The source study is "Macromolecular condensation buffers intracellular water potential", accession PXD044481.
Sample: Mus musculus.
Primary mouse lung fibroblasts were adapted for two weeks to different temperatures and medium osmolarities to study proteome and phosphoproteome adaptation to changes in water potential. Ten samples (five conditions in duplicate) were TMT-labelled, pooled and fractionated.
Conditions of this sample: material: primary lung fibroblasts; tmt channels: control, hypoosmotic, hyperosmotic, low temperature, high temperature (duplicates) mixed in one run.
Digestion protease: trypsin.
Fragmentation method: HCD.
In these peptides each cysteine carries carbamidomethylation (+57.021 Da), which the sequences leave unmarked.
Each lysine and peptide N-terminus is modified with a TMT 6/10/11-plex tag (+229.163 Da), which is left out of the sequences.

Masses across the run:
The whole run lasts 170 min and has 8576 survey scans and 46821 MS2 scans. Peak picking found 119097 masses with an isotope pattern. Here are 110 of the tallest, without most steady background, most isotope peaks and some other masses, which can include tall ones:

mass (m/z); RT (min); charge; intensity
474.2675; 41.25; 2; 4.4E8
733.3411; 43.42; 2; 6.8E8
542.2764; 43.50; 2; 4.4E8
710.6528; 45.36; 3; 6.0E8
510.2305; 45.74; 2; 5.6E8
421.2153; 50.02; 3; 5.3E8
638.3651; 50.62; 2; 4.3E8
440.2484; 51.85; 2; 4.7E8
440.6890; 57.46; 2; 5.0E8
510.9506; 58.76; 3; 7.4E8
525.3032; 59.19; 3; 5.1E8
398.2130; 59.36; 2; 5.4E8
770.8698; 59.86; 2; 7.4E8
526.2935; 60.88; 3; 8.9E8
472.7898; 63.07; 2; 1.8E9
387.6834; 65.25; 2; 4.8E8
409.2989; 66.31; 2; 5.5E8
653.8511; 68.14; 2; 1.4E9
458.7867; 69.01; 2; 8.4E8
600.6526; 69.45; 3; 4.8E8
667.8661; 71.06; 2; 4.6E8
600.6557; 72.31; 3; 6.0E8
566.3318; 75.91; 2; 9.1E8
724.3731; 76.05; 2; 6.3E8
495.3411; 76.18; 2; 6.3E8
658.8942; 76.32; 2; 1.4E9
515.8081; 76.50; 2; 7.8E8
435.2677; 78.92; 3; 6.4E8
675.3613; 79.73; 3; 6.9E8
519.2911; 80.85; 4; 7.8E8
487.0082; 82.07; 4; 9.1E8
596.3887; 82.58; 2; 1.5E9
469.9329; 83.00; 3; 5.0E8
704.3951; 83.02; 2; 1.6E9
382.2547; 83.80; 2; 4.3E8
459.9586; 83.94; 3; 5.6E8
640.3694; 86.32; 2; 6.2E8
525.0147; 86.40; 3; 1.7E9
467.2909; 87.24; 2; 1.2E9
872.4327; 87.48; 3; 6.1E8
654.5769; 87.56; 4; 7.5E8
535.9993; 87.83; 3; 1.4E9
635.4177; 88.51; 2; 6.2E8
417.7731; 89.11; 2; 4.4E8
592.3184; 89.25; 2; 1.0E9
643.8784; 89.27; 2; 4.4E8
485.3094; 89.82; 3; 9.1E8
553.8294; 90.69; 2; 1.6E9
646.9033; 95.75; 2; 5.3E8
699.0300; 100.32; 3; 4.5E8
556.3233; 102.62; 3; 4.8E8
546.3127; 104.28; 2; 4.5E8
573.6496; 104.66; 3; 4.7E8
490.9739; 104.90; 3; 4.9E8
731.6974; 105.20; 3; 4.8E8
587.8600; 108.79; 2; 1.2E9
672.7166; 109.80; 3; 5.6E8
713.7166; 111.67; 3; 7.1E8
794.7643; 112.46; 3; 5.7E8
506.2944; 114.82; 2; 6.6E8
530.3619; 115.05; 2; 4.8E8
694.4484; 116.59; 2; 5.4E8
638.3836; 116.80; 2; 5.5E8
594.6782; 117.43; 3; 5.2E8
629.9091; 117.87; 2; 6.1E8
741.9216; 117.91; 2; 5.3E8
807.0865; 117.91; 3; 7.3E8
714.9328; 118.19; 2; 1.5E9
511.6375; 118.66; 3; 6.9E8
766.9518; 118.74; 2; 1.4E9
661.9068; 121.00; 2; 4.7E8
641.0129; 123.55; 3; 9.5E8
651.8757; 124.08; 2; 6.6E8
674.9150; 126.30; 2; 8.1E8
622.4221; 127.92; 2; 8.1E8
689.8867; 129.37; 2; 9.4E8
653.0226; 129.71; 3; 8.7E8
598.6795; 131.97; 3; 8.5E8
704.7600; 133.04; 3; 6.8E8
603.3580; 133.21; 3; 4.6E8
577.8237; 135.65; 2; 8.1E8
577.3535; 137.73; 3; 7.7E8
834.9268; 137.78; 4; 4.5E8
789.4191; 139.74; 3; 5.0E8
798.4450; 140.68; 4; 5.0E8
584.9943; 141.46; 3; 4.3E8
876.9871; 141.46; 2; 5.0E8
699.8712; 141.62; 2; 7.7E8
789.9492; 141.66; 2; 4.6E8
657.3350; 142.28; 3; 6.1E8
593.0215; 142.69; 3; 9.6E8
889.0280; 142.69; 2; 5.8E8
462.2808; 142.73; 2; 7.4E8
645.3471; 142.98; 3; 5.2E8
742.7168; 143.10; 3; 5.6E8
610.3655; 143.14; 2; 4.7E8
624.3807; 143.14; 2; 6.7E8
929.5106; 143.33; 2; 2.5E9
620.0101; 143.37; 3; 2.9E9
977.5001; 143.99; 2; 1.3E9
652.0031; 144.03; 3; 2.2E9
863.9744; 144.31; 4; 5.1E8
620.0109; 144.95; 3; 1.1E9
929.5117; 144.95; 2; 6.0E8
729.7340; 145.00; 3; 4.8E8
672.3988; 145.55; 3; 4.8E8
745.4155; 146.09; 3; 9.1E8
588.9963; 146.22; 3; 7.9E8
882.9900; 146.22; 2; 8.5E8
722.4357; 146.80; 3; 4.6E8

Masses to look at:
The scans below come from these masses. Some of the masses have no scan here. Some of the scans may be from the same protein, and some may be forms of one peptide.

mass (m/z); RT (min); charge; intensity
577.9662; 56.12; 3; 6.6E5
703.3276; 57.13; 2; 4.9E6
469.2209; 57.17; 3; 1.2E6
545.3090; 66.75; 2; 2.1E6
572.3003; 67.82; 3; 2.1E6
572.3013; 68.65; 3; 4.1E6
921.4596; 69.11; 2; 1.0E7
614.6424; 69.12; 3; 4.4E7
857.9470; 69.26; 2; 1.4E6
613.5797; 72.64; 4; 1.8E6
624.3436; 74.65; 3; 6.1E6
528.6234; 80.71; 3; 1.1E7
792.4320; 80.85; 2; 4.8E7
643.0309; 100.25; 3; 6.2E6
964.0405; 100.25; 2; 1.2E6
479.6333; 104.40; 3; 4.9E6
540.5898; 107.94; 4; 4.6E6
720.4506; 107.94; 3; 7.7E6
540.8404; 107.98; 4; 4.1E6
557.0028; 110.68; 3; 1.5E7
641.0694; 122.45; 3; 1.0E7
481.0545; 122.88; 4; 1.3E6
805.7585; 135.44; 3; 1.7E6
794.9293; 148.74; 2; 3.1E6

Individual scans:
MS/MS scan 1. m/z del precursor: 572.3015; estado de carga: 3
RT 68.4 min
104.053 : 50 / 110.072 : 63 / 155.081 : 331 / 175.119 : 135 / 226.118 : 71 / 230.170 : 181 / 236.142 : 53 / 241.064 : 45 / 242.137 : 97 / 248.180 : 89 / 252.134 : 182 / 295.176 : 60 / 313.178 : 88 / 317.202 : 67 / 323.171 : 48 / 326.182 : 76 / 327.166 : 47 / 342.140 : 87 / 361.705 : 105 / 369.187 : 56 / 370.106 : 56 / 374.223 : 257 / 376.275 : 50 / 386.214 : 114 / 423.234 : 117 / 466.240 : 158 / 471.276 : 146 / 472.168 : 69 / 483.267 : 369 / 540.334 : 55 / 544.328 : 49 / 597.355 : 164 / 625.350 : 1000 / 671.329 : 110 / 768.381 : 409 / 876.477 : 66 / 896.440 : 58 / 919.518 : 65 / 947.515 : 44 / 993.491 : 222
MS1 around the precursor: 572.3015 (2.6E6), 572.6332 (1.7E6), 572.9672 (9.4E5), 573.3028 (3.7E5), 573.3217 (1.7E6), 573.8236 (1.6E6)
Annotation: y1 +R 175.119, y4 +PGG 386.214, y5 +P 483.267, y5++ 242.137, y7 +GM 671.329, y8 +P 768.381, y10 +GA 896.440, y11 +P 993.491, b1 +S 317.202, b2 +G 374.223, b3 +P 471.276, b5 +PG 625.350, b8 +PPG 876.477, b9 +A 947.515, y4-NH3 369.187, y5-NH3 466.240, a5 597.355, a9 919.518, internal-GP 155.081, internal-PGA 226.118, internal-GPP 252.134, internal-PPGA 323.171, imm M 104.053, whole tag 230.170
Potential peptides:
* SGPPGPPGAPGMPPGGR [firm]
Protein: Far upstream element-binding protein 2 (Khsrp, Q3U0V1)

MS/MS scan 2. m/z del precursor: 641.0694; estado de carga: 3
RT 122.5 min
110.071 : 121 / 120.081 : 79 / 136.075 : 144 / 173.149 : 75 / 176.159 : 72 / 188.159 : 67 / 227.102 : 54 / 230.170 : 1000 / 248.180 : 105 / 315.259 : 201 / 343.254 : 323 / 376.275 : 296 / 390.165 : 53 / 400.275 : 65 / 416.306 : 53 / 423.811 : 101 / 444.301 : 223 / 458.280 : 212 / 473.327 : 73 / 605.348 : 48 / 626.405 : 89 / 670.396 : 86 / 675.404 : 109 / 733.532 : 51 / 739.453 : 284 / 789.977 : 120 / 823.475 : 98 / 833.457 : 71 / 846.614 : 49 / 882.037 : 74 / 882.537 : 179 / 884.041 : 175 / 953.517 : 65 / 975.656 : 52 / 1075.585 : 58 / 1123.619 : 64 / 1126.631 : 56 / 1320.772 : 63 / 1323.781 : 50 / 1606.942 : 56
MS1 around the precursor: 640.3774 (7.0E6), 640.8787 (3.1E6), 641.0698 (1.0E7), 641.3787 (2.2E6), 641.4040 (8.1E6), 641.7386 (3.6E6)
Annotation: y1 +K 376.275, y2 +K 733.532, y3 +L 846.614, y3++ 423.811, y4 +E 975.656, y6++ +YL 626.405, y8++ +PE 739.453, y9++ +T 789.977, b1 +L 343.254, b2 +T 444.301, b4 +PE 670.396, b5 +Y 833.457, b7 +LE 1075.585, a1 315.259, a2 416.306, internal-PE 227.102, internal-PEY 390.165, imm Y 136.075, whole tag 230.170
Potential peptides:
* LTPEYLELKK [firm]
Protein: Erlin-1 (Erlin1, Q91X78)

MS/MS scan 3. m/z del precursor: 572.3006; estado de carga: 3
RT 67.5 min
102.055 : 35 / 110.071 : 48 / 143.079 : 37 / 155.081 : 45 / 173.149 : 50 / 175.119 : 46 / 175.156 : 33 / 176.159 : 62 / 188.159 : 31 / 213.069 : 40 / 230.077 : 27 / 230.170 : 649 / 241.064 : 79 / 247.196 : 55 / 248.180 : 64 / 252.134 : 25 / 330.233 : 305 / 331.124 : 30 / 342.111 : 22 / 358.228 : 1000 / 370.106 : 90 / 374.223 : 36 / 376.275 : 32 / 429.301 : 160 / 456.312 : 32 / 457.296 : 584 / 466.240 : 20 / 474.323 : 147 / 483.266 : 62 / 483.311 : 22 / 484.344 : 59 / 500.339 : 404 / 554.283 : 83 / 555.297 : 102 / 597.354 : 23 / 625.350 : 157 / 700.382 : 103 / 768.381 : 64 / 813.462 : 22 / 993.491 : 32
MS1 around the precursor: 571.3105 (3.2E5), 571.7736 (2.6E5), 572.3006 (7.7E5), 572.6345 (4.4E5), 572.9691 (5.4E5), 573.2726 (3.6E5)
Same precursor as scan 1. Shared peaks include scan 1's b2, b5, y1, y5, y8 and y11.
Annotation: y1 +R 175.119, y5 483.266, y8 +PGM 768.381, y11 +PGA 993.491, b2 +SG 374.223, b5 +PPG 625.350, y5-NH3 466.240, a5 597.354, whole tag 230.170
Potential peptides:
* SGPPGPPGAPGMPPGGR [good]
Protein: Far upstream element-binding protein 2 (Khsrp, Q3U0V1)

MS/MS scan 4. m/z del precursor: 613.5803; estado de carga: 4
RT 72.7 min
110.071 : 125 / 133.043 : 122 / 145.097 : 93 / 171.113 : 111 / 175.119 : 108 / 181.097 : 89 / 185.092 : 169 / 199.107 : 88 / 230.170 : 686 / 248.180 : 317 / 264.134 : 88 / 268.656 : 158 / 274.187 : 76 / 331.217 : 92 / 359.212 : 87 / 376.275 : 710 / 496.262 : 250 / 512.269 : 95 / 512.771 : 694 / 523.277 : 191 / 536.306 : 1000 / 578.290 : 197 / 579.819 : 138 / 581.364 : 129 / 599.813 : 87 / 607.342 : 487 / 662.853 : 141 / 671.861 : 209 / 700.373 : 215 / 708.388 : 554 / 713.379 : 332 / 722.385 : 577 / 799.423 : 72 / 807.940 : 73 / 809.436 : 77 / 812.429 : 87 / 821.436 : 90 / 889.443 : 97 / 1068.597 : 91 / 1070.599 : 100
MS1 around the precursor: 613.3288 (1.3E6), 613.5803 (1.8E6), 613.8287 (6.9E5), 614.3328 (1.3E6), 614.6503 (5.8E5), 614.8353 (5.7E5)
Annotation: y1 +K 376.275, y2 +C 536.306, y2++ 268.656, y3 +A 607.342, y4 +T 708.388, y5 +T 809.436, b1 +E 359.212, b6 889.443, b7++ +R 523.277, b8++ +L 579.819, b10++ +PS 671.861, b11++ +T 722.385, b13++ +PT 821.436, b10-H2O++ 662.853, b11-H2O++ 713.379, b13-H2O++ 812.429, a1 331.217, internal-TP-CO 171.113, internal-TP-H2O 181.097, internal-PS 185.092, internal-TP 199.107, imm C(cam) 133.043, whole tag 230.170
Potential peptides:
* ETQSVDRLPSTPTTTACK with an M+1 precursor [firm]
Protein: La-related protein 4B (Larp4b, Q6A0A2)

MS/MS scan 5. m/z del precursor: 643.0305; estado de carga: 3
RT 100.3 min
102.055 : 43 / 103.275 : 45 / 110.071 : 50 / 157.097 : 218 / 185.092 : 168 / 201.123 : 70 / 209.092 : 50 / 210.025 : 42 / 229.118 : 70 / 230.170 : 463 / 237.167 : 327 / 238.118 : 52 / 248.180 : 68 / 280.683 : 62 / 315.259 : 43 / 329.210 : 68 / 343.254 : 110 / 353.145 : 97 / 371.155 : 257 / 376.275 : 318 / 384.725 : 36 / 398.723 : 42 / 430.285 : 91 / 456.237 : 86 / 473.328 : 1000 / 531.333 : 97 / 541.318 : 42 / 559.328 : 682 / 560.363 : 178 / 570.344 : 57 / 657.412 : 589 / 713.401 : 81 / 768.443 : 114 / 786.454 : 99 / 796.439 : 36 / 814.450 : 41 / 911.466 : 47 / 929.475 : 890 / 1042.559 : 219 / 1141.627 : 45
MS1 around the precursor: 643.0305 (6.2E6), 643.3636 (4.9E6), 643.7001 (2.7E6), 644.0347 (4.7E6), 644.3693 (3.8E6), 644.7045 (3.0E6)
Annotation: y1 +K 376.275, y2 +P 473.328, y2++ 237.167, y3 +S 560.363, y3++ 280.683, y4 +P 657.412, y4++ 329.210, y5 +E 786.454, b1 +L 343.254, b2 +S 430.285, b3 +E 559.328, b5 +PG 713.401, b6 +T 814.450, b7 +D 929.475, b8 +L 1042.559, b9 +V 1141.627, y5-H2O 768.443, y5-H2O++ 384.725, b3-H2O 541.318, b6-H2O 796.439, b7-H2O 911.466, a1 315.259, a3 531.333, internal-PS-CO 157.097, internal-PS 185.092, internal-DL-CO 201.123, internal-DL 229.118, internal-SEPG 371.155, imm E 102.055, whole tag 230.170
Potential peptides:
* LSEPGTDLVEPSPK [firm]
Protein: PDZ domain-containing protein 8 (Pdzd8, B9EJ80)

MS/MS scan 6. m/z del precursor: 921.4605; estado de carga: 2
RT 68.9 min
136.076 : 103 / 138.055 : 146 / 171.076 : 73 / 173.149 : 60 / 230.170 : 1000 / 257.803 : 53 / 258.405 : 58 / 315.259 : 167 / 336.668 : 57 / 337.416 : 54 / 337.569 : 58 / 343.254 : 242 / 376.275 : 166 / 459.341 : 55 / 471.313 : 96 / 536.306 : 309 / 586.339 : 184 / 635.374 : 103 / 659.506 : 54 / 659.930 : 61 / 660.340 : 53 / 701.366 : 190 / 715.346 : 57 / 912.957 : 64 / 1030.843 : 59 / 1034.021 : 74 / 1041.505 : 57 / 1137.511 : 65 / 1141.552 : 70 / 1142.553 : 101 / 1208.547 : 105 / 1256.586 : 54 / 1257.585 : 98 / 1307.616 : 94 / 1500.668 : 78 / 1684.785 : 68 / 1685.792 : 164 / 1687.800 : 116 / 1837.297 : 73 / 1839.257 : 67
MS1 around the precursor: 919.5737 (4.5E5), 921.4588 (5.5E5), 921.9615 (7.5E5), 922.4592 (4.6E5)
Annotation: y1 +K 376.275, y2 +C 536.306, y3 +V 635.374, y8 1141.552, y9 +D 1256.586, b1 +L 343.254, b2 +Q 471.313, b3 +D 586.339, b4 +D 701.366, a1 315.259, whole tag 230.170
Potential peptides:
* LQDDTSCSAVCK [firm]
Protein: Tetraspanin-31 (Tspan31, Q9CQ88)

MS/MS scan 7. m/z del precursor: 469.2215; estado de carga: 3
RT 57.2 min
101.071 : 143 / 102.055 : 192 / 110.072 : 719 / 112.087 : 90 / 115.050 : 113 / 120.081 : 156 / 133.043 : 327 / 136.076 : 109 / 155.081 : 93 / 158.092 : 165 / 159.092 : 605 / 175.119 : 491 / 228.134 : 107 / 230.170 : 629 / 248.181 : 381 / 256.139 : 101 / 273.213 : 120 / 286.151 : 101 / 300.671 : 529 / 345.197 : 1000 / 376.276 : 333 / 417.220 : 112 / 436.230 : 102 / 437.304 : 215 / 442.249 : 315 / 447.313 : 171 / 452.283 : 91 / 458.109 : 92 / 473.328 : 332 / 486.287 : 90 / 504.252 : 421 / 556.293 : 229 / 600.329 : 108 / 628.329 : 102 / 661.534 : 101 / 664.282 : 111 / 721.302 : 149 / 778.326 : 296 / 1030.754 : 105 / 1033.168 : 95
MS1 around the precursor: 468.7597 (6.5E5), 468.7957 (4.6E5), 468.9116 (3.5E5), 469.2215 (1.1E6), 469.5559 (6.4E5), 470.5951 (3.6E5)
Annotation: y1 +R 175.119, y3 +NQ 417.220, y4 +S 504.252, y5 +C 664.282, y6 +G 721.302, y7 +G 778.326, b1 +D 345.197, b2 +P 442.249, b3 +W 628.329, y1-NH3 158.092, y2-NH3 286.151, a3 600.329, internal-GG 115.050, imm Q 101.071, imm R-NH3 112.087, imm C(cam) 133.043, imm W 159.092, whole tag 230.170
Potential peptides:
* DPWGGCSNQR [firm]
Protein: Envelope protein (F630007L15Rik, Q3U4K5)

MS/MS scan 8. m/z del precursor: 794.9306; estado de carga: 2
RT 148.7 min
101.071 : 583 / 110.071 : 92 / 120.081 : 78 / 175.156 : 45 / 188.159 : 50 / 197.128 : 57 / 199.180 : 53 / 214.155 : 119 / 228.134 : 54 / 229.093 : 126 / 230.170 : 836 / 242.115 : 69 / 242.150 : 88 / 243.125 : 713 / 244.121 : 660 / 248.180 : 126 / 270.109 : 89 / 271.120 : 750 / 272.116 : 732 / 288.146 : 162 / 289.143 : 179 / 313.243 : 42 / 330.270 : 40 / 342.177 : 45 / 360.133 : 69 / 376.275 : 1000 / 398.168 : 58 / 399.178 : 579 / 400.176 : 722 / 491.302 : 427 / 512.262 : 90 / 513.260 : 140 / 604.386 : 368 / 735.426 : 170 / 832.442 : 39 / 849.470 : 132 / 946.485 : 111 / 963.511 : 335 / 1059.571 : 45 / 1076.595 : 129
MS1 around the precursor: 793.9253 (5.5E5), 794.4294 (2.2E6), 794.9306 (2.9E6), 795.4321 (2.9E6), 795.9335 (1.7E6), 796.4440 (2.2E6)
Annotation: no ion series assigned
Potential peptides: no confident match

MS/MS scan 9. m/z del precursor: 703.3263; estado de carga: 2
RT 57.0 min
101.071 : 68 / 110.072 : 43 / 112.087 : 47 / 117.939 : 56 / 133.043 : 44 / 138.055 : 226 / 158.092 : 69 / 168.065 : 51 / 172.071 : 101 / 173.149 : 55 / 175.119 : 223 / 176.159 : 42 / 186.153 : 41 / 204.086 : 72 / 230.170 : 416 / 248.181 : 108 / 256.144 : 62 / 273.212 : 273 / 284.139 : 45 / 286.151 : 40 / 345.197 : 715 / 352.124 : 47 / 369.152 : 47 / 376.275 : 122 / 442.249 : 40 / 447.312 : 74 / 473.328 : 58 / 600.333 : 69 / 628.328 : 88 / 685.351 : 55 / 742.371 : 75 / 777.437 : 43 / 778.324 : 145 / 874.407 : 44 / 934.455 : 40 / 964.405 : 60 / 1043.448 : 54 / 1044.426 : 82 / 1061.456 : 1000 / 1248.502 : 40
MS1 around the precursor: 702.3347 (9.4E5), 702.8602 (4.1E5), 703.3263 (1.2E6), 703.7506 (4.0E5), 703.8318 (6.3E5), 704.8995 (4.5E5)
The same neutral mass as scan 7, at another charge and at about the same time. Shared peaks include scan 7's b1, b2, b3, y1 and y7.
Annotation: y1 +R 175.119, y7 778.324, y8 +W 964.405, y9 +P 1061.456, b1 +D 345.197, b2 +P 442.249, b3 +W 628.328, b4 +G 685.351, b5 +G 742.371, y1-NH3 158.092, y2-NH3 286.151, y9-H2O 1043.448, y9-NH3 1044.426, a3 600.333, internal-PW-CO 256.144, internal-PW 284.139, imm Q 101.071, imm R-NH3 112.087, imm C(cam) 133.043, whole tag 230.170
Potential peptides:
* DPWGGCSNQR [firm]
Protein: Envelope protein (F630007L15Rik, Q3U4K5)

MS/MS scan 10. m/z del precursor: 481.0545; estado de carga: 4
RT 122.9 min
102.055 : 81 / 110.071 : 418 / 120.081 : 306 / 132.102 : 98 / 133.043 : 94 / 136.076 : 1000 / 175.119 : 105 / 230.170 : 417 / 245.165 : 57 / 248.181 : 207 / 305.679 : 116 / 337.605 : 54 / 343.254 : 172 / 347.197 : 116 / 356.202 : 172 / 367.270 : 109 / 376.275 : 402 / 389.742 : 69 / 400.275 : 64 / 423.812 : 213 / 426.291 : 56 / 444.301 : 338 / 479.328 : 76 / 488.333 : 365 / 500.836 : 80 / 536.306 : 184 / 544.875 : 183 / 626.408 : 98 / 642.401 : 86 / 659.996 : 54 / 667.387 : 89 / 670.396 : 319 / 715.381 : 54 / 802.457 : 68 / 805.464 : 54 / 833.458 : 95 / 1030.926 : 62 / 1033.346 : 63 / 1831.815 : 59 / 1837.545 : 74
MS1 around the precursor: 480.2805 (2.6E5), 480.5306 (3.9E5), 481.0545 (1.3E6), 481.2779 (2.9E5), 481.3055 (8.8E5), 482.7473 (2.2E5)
Same neutral mass as scan 2, in a different charge state and at about the same time. Shared peaks include that scan's b1, b2, b4, b5, y1, y3++ and y6++.
Annotation: y1 +K 376.275, y2++ +K 367.270, y3++ +L 423.812, y4++ +E 488.333, y5++ +L 544.875, y6++ +Y 626.408, b1 +L 343.254, b2 +T 444.301, b4 +PE 670.396, b5 +Y 833.458, y4-H2O++ 479.328, b2-H2O 426.291, a4 642.401, a5 805.464, imm E 102.055, imm Y 136.076, whole tag 230.170
Potential peptides:
* LTPEYLELKK [firm]
Protein: Erlin-1 (Erlin1, Q91X78)

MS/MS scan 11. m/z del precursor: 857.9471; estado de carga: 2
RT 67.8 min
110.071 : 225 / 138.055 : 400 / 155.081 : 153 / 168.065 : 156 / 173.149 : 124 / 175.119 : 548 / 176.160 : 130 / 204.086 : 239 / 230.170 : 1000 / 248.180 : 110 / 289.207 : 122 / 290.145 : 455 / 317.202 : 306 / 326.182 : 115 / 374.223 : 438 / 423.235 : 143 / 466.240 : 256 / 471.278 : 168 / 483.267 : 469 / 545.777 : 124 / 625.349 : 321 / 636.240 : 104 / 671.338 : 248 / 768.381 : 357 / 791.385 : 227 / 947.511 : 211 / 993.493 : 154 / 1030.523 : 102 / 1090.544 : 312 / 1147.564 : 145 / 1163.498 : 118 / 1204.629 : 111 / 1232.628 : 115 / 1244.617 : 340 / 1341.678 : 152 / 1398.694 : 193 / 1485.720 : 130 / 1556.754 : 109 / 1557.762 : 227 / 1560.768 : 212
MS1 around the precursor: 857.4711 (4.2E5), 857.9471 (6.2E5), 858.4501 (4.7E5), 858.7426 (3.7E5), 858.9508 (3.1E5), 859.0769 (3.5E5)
Same neutral mass as scan 3, at another charge and at about the same time. The peaks in common include scan 3's b2, b5, y1, y5, y8 and y11.
Annotation: y1 +R 175.119, y5 483.267, y8 +PGM 768.381, y11 +PGA 993.493, y12 +P 1090.544, y12++ 545.777, y13 +G 1147.564, y14 +P 1244.617, y15 +P 1341.678, y16 +G 1398.694, b1 +S 317.202, b2 +G 374.223, b3 +P 471.278, b5 +PG 625.349, b9 947.511, b12 +PGM 1232.628, y5-NH3 466.240, a1 289.207, a12 1204.629, internal-GP 155.081, whole tag 230.170
Potential peptides:
* SGPPGPPGAPGMPPGGR [firm]
Protein: Far upstream element-binding protein 2 (Khsrp, Q3U0V1)

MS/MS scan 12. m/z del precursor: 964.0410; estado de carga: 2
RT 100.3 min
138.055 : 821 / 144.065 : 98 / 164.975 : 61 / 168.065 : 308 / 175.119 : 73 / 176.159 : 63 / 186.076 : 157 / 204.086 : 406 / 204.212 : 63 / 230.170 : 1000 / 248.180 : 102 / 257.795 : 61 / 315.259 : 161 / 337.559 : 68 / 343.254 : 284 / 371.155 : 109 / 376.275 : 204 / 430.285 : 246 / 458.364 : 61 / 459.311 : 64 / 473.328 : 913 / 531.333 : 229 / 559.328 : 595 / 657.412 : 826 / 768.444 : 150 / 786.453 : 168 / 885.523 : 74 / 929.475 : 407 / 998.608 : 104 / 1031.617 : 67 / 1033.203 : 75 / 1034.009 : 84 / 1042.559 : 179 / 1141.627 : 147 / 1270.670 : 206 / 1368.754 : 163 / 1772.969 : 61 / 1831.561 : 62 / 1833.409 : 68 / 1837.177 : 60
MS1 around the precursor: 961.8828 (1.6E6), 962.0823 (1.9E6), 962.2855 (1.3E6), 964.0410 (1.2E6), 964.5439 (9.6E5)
Same neutral mass as scan 5, in a different charge state and at about the same time. The peaks in common include scan 5's b3, b7, b8, b9, y1, y2, y4 and y5.
Annotation: y1 +K 376.275, y2 +P 473.328, y4 +PS 657.412, y5 +E 786.453, y6 +V 885.523, y7 +L 998.608, y11 1368.754, b1 +L 343.254, b2 +S 430.285, b3 +E 559.328, b7 929.475, b8 +L 1042.559, b9 +V 1141.627, b10 +E 1270.670, y5-H2O 768.444, a1 315.259, a3 531.333, internal-SEPG 371.155, whole tag 230.170
Potential peptides:
* LSEPGTDLVEPSPK [firm]
Protein: PDZ domain-containing protein 8 (Pdzd8, B9EJ80)

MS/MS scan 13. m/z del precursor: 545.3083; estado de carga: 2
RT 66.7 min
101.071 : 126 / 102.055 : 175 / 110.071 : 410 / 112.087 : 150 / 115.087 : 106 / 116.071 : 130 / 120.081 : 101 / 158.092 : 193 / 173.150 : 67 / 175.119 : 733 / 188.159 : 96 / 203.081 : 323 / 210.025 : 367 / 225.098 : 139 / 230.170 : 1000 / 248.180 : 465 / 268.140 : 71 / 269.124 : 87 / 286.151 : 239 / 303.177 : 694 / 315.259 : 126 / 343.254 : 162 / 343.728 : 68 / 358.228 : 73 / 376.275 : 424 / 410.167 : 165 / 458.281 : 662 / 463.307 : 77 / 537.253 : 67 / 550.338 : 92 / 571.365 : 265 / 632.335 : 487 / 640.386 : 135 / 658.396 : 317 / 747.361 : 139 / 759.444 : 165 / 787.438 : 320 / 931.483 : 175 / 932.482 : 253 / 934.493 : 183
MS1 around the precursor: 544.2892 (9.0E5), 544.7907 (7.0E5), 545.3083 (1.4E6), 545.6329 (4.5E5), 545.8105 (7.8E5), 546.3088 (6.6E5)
Annotation: y1 +R 175.119, y2 +Q 303.177, y5 +LSE 632.335, y6 +D 747.361, b1 +L 343.254, b2 +D 458.281, b3 +L 571.365, b4 +S 658.396, b5 +E 787.438, y1-NH3 158.092, y2-NH3 286.151, b4-H2O 640.386, a1 315.259, a5 759.444, imm Q 101.071, imm E 102.055, imm R-NH3 112.087, whole tag 230.170
Potential peptides:
* LDLSEQR [firm]
Protein: NF-kappa-B inhibitor-interacting Ras-like protein 1 (Nkiras1, Q8CEC5)

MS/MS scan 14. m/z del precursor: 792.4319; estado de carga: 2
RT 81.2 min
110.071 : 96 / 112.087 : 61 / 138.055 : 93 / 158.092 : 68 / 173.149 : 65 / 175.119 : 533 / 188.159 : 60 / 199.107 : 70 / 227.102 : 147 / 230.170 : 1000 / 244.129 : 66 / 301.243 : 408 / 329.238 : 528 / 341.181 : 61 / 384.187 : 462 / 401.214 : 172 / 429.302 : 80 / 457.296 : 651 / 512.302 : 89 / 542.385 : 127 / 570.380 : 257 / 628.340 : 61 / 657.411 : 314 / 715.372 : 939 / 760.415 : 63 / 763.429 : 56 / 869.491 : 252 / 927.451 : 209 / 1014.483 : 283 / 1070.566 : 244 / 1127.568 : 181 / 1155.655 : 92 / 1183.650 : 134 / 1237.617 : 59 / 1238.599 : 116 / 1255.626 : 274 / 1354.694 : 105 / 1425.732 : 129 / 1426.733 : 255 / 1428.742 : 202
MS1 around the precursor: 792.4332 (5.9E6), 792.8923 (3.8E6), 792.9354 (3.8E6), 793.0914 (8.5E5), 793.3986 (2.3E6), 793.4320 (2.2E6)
Annotation: y1 +R 175.119, y3 +PE 401.214, y6 +GGL 628.340, y7 +S 715.372, y9 +PD 927.451, y10 +S 1014.483, y11 +I 1127.568, y12 +Q 1255.626, b1 +V 329.238, b2 +Q 457.296, b3 +I 570.380, b4 +S 657.411, b6 +PD 869.491, b9 +SGG 1070.566, b10 +L 1183.650, y1-NH3 158.092, y3-NH3 384.187, y12-H2O 1237.617, y12-NH3 1238.599, a1 301.243, a2 429.302, a3 542.385, a10 1155.655, internal-PE-CO 199.107, internal-PE 227.102, imm R-NH3 112.087, whole tag 230.170
Potential peptides:
* VQISPDSGGLPER [firm]
Protein: Far upstream element-binding protein 2 (Khsrp, Q3U0V1)

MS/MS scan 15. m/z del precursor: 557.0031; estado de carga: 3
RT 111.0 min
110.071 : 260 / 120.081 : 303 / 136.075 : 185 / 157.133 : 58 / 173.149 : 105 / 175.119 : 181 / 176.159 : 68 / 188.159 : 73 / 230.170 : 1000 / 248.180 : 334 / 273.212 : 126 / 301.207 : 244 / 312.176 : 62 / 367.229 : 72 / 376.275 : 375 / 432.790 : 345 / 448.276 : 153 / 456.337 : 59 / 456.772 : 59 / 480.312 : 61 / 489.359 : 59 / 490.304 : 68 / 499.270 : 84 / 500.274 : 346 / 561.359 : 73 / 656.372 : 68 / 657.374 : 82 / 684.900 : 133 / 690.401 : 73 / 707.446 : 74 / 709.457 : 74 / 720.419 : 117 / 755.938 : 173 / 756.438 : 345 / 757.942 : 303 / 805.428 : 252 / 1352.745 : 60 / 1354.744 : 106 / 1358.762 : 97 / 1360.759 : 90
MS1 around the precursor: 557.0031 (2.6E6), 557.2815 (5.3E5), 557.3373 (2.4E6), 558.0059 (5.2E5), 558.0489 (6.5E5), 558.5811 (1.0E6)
Annotation: y1 +K 376.275, y3++ +MK 432.790, y4++ +D 490.304, y7++ +FLE 684.900, b1 +A 301.207, b2 +F 448.276, b3 +L 561.359, b4 +E 690.401, b5 +D 805.428, a1 273.212, imm F 120.081, whole tag 230.170
Potential peptides:
* AFLEDMKK [firm]
Protein: THUMP domain-containing protein 1 (Thumpd1, Q99J36)

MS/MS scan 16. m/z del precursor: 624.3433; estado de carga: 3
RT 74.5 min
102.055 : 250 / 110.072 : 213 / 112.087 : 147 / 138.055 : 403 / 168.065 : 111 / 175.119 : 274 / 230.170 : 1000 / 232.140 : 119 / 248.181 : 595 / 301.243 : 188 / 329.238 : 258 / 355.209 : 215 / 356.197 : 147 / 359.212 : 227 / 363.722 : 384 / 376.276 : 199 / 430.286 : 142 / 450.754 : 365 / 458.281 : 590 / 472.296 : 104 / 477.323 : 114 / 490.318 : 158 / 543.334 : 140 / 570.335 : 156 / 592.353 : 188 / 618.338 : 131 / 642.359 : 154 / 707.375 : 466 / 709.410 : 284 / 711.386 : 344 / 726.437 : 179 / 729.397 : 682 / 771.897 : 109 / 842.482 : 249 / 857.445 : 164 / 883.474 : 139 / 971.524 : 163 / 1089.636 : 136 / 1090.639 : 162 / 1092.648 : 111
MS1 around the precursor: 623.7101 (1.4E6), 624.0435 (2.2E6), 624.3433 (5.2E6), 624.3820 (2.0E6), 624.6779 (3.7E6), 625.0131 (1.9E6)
Annotation: y1 +R 175.119, y2 +G 232.140, y7 726.437, y7++ 363.722, y9++ +SS 450.754, y14++ 707.375, y15++ +E 771.897, b1 +V 329.238, b2 +E 458.281, b4 +PS 642.359, b5 +S 729.397, b6 +L 842.482, b7 +E 971.524, y7-NH3 709.410, y7-NH3++ 355.209, y9-NH3 883.474, b5-H2O 711.386, a1 301.243, a2 430.286, parent-H2O+++ 618.338, imm E 102.055, imm R-NH3 112.087, whole tag 230.170
Potential peptides:
* VEPSSLESSPGLGR[Methyl]GR [good]
Protein: La-related protein 4B (Larp4b, Q6A0A2)

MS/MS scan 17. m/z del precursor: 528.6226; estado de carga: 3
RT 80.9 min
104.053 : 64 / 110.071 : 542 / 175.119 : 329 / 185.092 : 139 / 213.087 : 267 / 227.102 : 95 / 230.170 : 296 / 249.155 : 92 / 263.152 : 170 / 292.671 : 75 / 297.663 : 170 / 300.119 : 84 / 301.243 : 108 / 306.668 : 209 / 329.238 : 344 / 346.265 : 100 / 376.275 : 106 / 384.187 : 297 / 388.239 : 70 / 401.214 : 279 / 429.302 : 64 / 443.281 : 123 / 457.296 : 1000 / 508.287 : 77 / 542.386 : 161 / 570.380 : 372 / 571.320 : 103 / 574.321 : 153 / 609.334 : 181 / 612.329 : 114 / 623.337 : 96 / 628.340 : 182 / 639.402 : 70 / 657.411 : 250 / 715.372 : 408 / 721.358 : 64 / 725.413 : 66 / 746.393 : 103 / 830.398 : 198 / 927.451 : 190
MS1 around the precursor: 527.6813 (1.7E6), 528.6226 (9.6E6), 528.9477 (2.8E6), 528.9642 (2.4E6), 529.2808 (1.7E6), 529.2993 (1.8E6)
The same neutral mass as scan 14, in a different charge state and at about the same time. Shared peaks include that scan's b2, b3, b4, y1, y3, y6, y7 and y9.
Annotation: y1 +R 175.119, y3 +PE 401.214, y5 +GL 571.320, y6 +G 628.340, y7 +S 715.372, y8 +D 830.398, y9 +P 927.451, b1 +V 329.238, b2 +Q 457.296, b3 +I 570.380, b4 +S 657.411, y3-NH3 384.187, b4-H2O 639.402, a1 301.243, a2 429.302, a3 542.386, internal-SP 185.092, internal-PD 213.087, internal-PE 227.102, internal-SPD 300.119, whole tag 230.170
Potential peptides:
* VQISPDSGGLPER [firm]
Protein: Far upstream element-binding protein 2 (Khsrp, Q3U0V1)

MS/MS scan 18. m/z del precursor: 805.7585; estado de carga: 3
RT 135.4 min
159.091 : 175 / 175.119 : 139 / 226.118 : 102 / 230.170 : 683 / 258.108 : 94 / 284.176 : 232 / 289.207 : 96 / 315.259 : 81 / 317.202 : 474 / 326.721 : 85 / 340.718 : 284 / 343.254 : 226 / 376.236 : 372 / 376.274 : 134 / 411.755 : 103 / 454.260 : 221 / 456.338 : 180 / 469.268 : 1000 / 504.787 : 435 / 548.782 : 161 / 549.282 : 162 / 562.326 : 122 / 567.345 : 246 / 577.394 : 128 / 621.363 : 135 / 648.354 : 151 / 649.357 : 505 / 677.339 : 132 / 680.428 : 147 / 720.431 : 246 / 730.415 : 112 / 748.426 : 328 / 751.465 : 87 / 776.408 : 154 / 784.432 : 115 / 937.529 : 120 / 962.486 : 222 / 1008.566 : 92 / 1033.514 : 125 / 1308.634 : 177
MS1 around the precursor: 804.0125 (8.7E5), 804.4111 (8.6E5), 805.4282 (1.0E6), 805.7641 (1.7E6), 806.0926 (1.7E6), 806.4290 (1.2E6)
Annotation: y1 +R 175.119, y4 +TLC 549.282, y5 +Q 677.339, y6 +V 776.408, y7 +W 962.486, y8 +A 1033.514, y11 +SST 1308.634, b1 +S 317.202, b2 +H 454.260, b3 +L 567.345, b3++ 284.176, b4 +L 680.428, b4++ 340.718, b5 +A 751.465, b5++ 376.236, b6++ +A 411.755, b7 +D 937.529, b7++ 469.268, b8 +A 1008.566, b8++ 504.787, a1 289.207, internal-AAD 258.108, imm W 159.091, whole tag 230.170
Potential peptides:
* SHLLAADAVSSTAWVQTLCR [firm]
Protein: Docking protein 1 (Dok1, P97465)

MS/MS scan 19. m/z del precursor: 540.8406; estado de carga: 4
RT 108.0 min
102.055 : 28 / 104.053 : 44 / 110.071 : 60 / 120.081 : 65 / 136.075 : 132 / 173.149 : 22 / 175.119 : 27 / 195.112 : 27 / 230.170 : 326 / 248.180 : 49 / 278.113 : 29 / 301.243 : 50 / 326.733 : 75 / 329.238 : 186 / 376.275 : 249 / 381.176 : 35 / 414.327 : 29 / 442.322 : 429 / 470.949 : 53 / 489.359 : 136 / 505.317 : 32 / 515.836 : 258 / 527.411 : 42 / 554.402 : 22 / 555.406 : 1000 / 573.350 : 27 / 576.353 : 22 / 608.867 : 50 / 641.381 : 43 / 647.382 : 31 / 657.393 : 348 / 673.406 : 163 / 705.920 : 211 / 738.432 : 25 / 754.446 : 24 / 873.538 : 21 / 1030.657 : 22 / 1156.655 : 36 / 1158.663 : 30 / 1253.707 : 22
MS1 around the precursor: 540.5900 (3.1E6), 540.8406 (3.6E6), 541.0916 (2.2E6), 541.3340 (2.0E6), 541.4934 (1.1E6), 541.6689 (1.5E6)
Annotation: y1 +K 376.275, y2 +E 505.317, y3 +A 576.353, y4 +P 673.406, y5 +K 1030.657, y5++ 515.836, y6++ +D 573.350, y7++ +A 608.867, y8++ +P 657.393, y9++ +P 705.920, y9+++ 470.949, y10++ +P 754.446, b1 +V 329.238, b2 +L 442.322, b3 +L 555.406, a1 301.243, a2 414.327, a3 527.411, internal-PP 195.112, internal-PPAD 381.176, internal-PADK 641.381, internal-PPADK 738.432, imm E 102.055, whole tag 230.170
Potential peptides:
* VLLPPPPADKPAEK with an M+1 precursor [firm]
Protein: PDZ domain-containing protein 8 (Pdzd8, B9EJ80)

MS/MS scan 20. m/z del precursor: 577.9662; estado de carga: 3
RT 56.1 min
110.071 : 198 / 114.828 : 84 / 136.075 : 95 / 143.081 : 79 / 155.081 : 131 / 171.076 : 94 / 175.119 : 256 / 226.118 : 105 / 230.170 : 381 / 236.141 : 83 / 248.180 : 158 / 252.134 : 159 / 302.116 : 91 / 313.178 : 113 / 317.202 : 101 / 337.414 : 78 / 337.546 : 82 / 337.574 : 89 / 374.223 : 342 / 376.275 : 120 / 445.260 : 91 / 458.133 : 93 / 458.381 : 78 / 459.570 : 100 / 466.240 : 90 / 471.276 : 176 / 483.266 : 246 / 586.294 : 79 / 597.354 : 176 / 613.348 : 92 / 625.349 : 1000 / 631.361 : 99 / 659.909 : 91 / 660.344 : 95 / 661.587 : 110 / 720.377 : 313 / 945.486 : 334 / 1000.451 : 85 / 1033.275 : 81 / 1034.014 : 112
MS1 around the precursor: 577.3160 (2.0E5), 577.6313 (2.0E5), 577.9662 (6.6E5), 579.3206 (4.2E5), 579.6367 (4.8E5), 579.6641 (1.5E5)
Annotation: y1 +R 175.119, y5 483.266, b1 +S 317.202, b2 +G 374.223, b3 +P 471.276, b5 +PG 625.349, y5-NH3 466.240, a5 597.354, internal-GAP 226.118, internal-GPP 252.134, whole tag 230.170
Potential peptides:
* SGPPGPP[Oxidation]GAPGMPPGGR with an M+1 precursor [tentative]
* SGPPGPPGAP[Oxidation]GMPPGGR with an M+1 precursor [speculative]
* SGPPGPPGAPGM[Oxidation]PPGGR with an M+1 precursor [speculative]
Protein: Far upstream element-binding protein 2 (Khsrp, Q3U0V1)

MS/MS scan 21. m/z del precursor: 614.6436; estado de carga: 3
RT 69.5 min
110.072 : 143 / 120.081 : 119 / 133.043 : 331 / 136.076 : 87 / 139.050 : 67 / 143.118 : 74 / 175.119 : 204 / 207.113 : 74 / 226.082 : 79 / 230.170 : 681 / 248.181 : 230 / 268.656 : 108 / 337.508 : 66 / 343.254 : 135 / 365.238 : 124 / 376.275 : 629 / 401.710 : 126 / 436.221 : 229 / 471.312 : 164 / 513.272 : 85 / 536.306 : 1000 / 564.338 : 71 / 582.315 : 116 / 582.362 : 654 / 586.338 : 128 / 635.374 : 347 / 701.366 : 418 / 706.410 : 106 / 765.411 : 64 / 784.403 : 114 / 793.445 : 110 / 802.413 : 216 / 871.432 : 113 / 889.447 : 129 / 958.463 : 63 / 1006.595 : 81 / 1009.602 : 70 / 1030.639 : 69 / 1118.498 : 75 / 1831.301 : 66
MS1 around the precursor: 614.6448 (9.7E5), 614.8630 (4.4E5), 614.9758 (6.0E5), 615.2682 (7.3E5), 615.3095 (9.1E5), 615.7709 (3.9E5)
Same neutral mass as scan 6, in a different charge state. Recurring here: scan 6's b1, b2, b3, b4, y1, y2 and y3.
Annotation: y1 +K 376.275, y2 +C 536.306, y2++ 268.656, y3 +V 635.374, y4 +A 706.410, y5 +S 793.445, b1 +L 343.254, b2 +Q 471.312, b3 +D 586.338, b4 +D 701.366, b5 +T 802.413, b6 +S 889.447, b5-H2O 784.403, b6-H2O 871.432, b8-H2O 1118.498, imm C(cam) 133.043, whole tag 230.170
Potential peptides:
* LQDDTSCSAVCK [firm]
Protein: Tetraspanin-31 (Tspan31, Q9CQ88)

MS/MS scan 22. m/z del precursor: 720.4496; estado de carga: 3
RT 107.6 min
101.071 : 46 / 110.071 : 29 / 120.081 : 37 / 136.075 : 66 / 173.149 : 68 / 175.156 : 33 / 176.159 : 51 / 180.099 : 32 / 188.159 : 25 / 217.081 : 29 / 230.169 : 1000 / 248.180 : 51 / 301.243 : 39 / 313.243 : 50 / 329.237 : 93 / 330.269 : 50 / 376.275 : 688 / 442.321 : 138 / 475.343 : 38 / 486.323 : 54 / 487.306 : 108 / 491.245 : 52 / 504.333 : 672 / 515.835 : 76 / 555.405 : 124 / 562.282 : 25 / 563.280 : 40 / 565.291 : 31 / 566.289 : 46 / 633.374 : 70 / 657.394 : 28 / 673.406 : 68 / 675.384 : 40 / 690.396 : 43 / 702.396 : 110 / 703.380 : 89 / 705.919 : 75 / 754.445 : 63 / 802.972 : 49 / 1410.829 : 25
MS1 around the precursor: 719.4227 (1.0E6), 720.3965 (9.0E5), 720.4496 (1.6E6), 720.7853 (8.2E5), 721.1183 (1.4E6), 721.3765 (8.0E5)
Annotation: y1 +K 376.275, y4 +PAE 673.406, y5++ +K 515.835, y8++ +PAD 657.394, y9 +P 1410.829, y9++ 705.919, y10++ +P 754.445, y11++ +P 802.972, b1 +V 329.237, b2 +L 442.321, b3 +L 555.405, y2-H2O 487.306, a1 301.243, whole tag 230.169
Potential peptides:
* VLLPPPPADKPAEK [firm]
Protein: PDZ domain-containing protein 8 (Pdzd8, B9EJ80)

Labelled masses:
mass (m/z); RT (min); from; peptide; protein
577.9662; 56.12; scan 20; SGPPGPP[Oxidation]GAPGMPPGGR with an M+1 precursor (site uncertain); Khsrp
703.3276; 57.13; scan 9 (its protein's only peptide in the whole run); DPWGGCSNQR; Envelope protein (Q3U4K5) (rests on one peptide)
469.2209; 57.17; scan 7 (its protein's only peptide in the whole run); DPWGGCSNQR; Envelope protein (Q3U4K5) (rests on one peptide)
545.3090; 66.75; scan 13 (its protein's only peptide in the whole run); LDLSEQR; Nkiras1 (rests on one peptide)
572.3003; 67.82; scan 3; SGPPGPPGAPGMPPGGR; Khsrp
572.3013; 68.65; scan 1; SGPPGPPGAPGMPPGGR; Khsrp
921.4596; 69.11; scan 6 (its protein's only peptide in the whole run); LQDDTSCSAVCK; Tspan31 (rests on one peptide)
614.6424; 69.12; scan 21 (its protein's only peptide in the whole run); LQDDTSCSAVCK; Tspan31 (rests on one peptide)
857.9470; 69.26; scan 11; SGPPGPPGAPGMPPGGR; Khsrp
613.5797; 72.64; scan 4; ETQSVDRLPSTPTTTACK with an M+1 precursor; Larp4b
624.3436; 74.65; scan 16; VEPSSLESSPGLGR[Methyl]GR; Larp4b
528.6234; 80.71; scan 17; VQISPDSGGLPER; Khsrp
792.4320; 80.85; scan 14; VQISPDSGGLPER; Khsrp
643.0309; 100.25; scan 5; LSEPGTDLVEPSPK; Pdzd8
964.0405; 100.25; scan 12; LSEPGTDLVEPSPK; Pdzd8
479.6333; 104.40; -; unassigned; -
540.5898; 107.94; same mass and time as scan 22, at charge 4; VLLPPPPADKPAEK; Pdzd8
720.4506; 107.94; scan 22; VLLPPPPADKPAEK; Pdzd8
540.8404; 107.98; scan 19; VLLPPPPADKPAEK with an M+1 precursor; Pdzd8
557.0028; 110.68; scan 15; AFLEDMKK; Thumpd1
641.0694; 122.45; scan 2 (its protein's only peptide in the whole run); LTPEYLELKK; Erlin1 (rests on one peptide)
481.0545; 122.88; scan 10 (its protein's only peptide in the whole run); LTPEYLELKK; Erlin1 (rests on one peptide)
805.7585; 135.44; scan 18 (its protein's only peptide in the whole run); SHLLAADAVSSTAWVQTLCR; Dok1 (rests on one peptide)
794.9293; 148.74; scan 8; unassigned; -

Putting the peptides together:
- Scans 1, 3, 11, 14, 17 and 20: 2 peptides of Far upstream element-binding protein 2 (Khsrp, Q3U0V1). These scans cover residues 179-191 and 396-412 of its 748 residues.
- Scans 4 and 16: 2 peptides of La-related protein 4B (Larp4b, Q6A0A2). These scans cover residues 482-497 and 619-636 of its 741 residues.
- Scans 5, 12, 19 and 22: 2 peptides of PDZ domain-containing protein 8 (Pdzd8, B9EJ80). These scans cover residues 614-627 and 949-962 of its 1147 residues.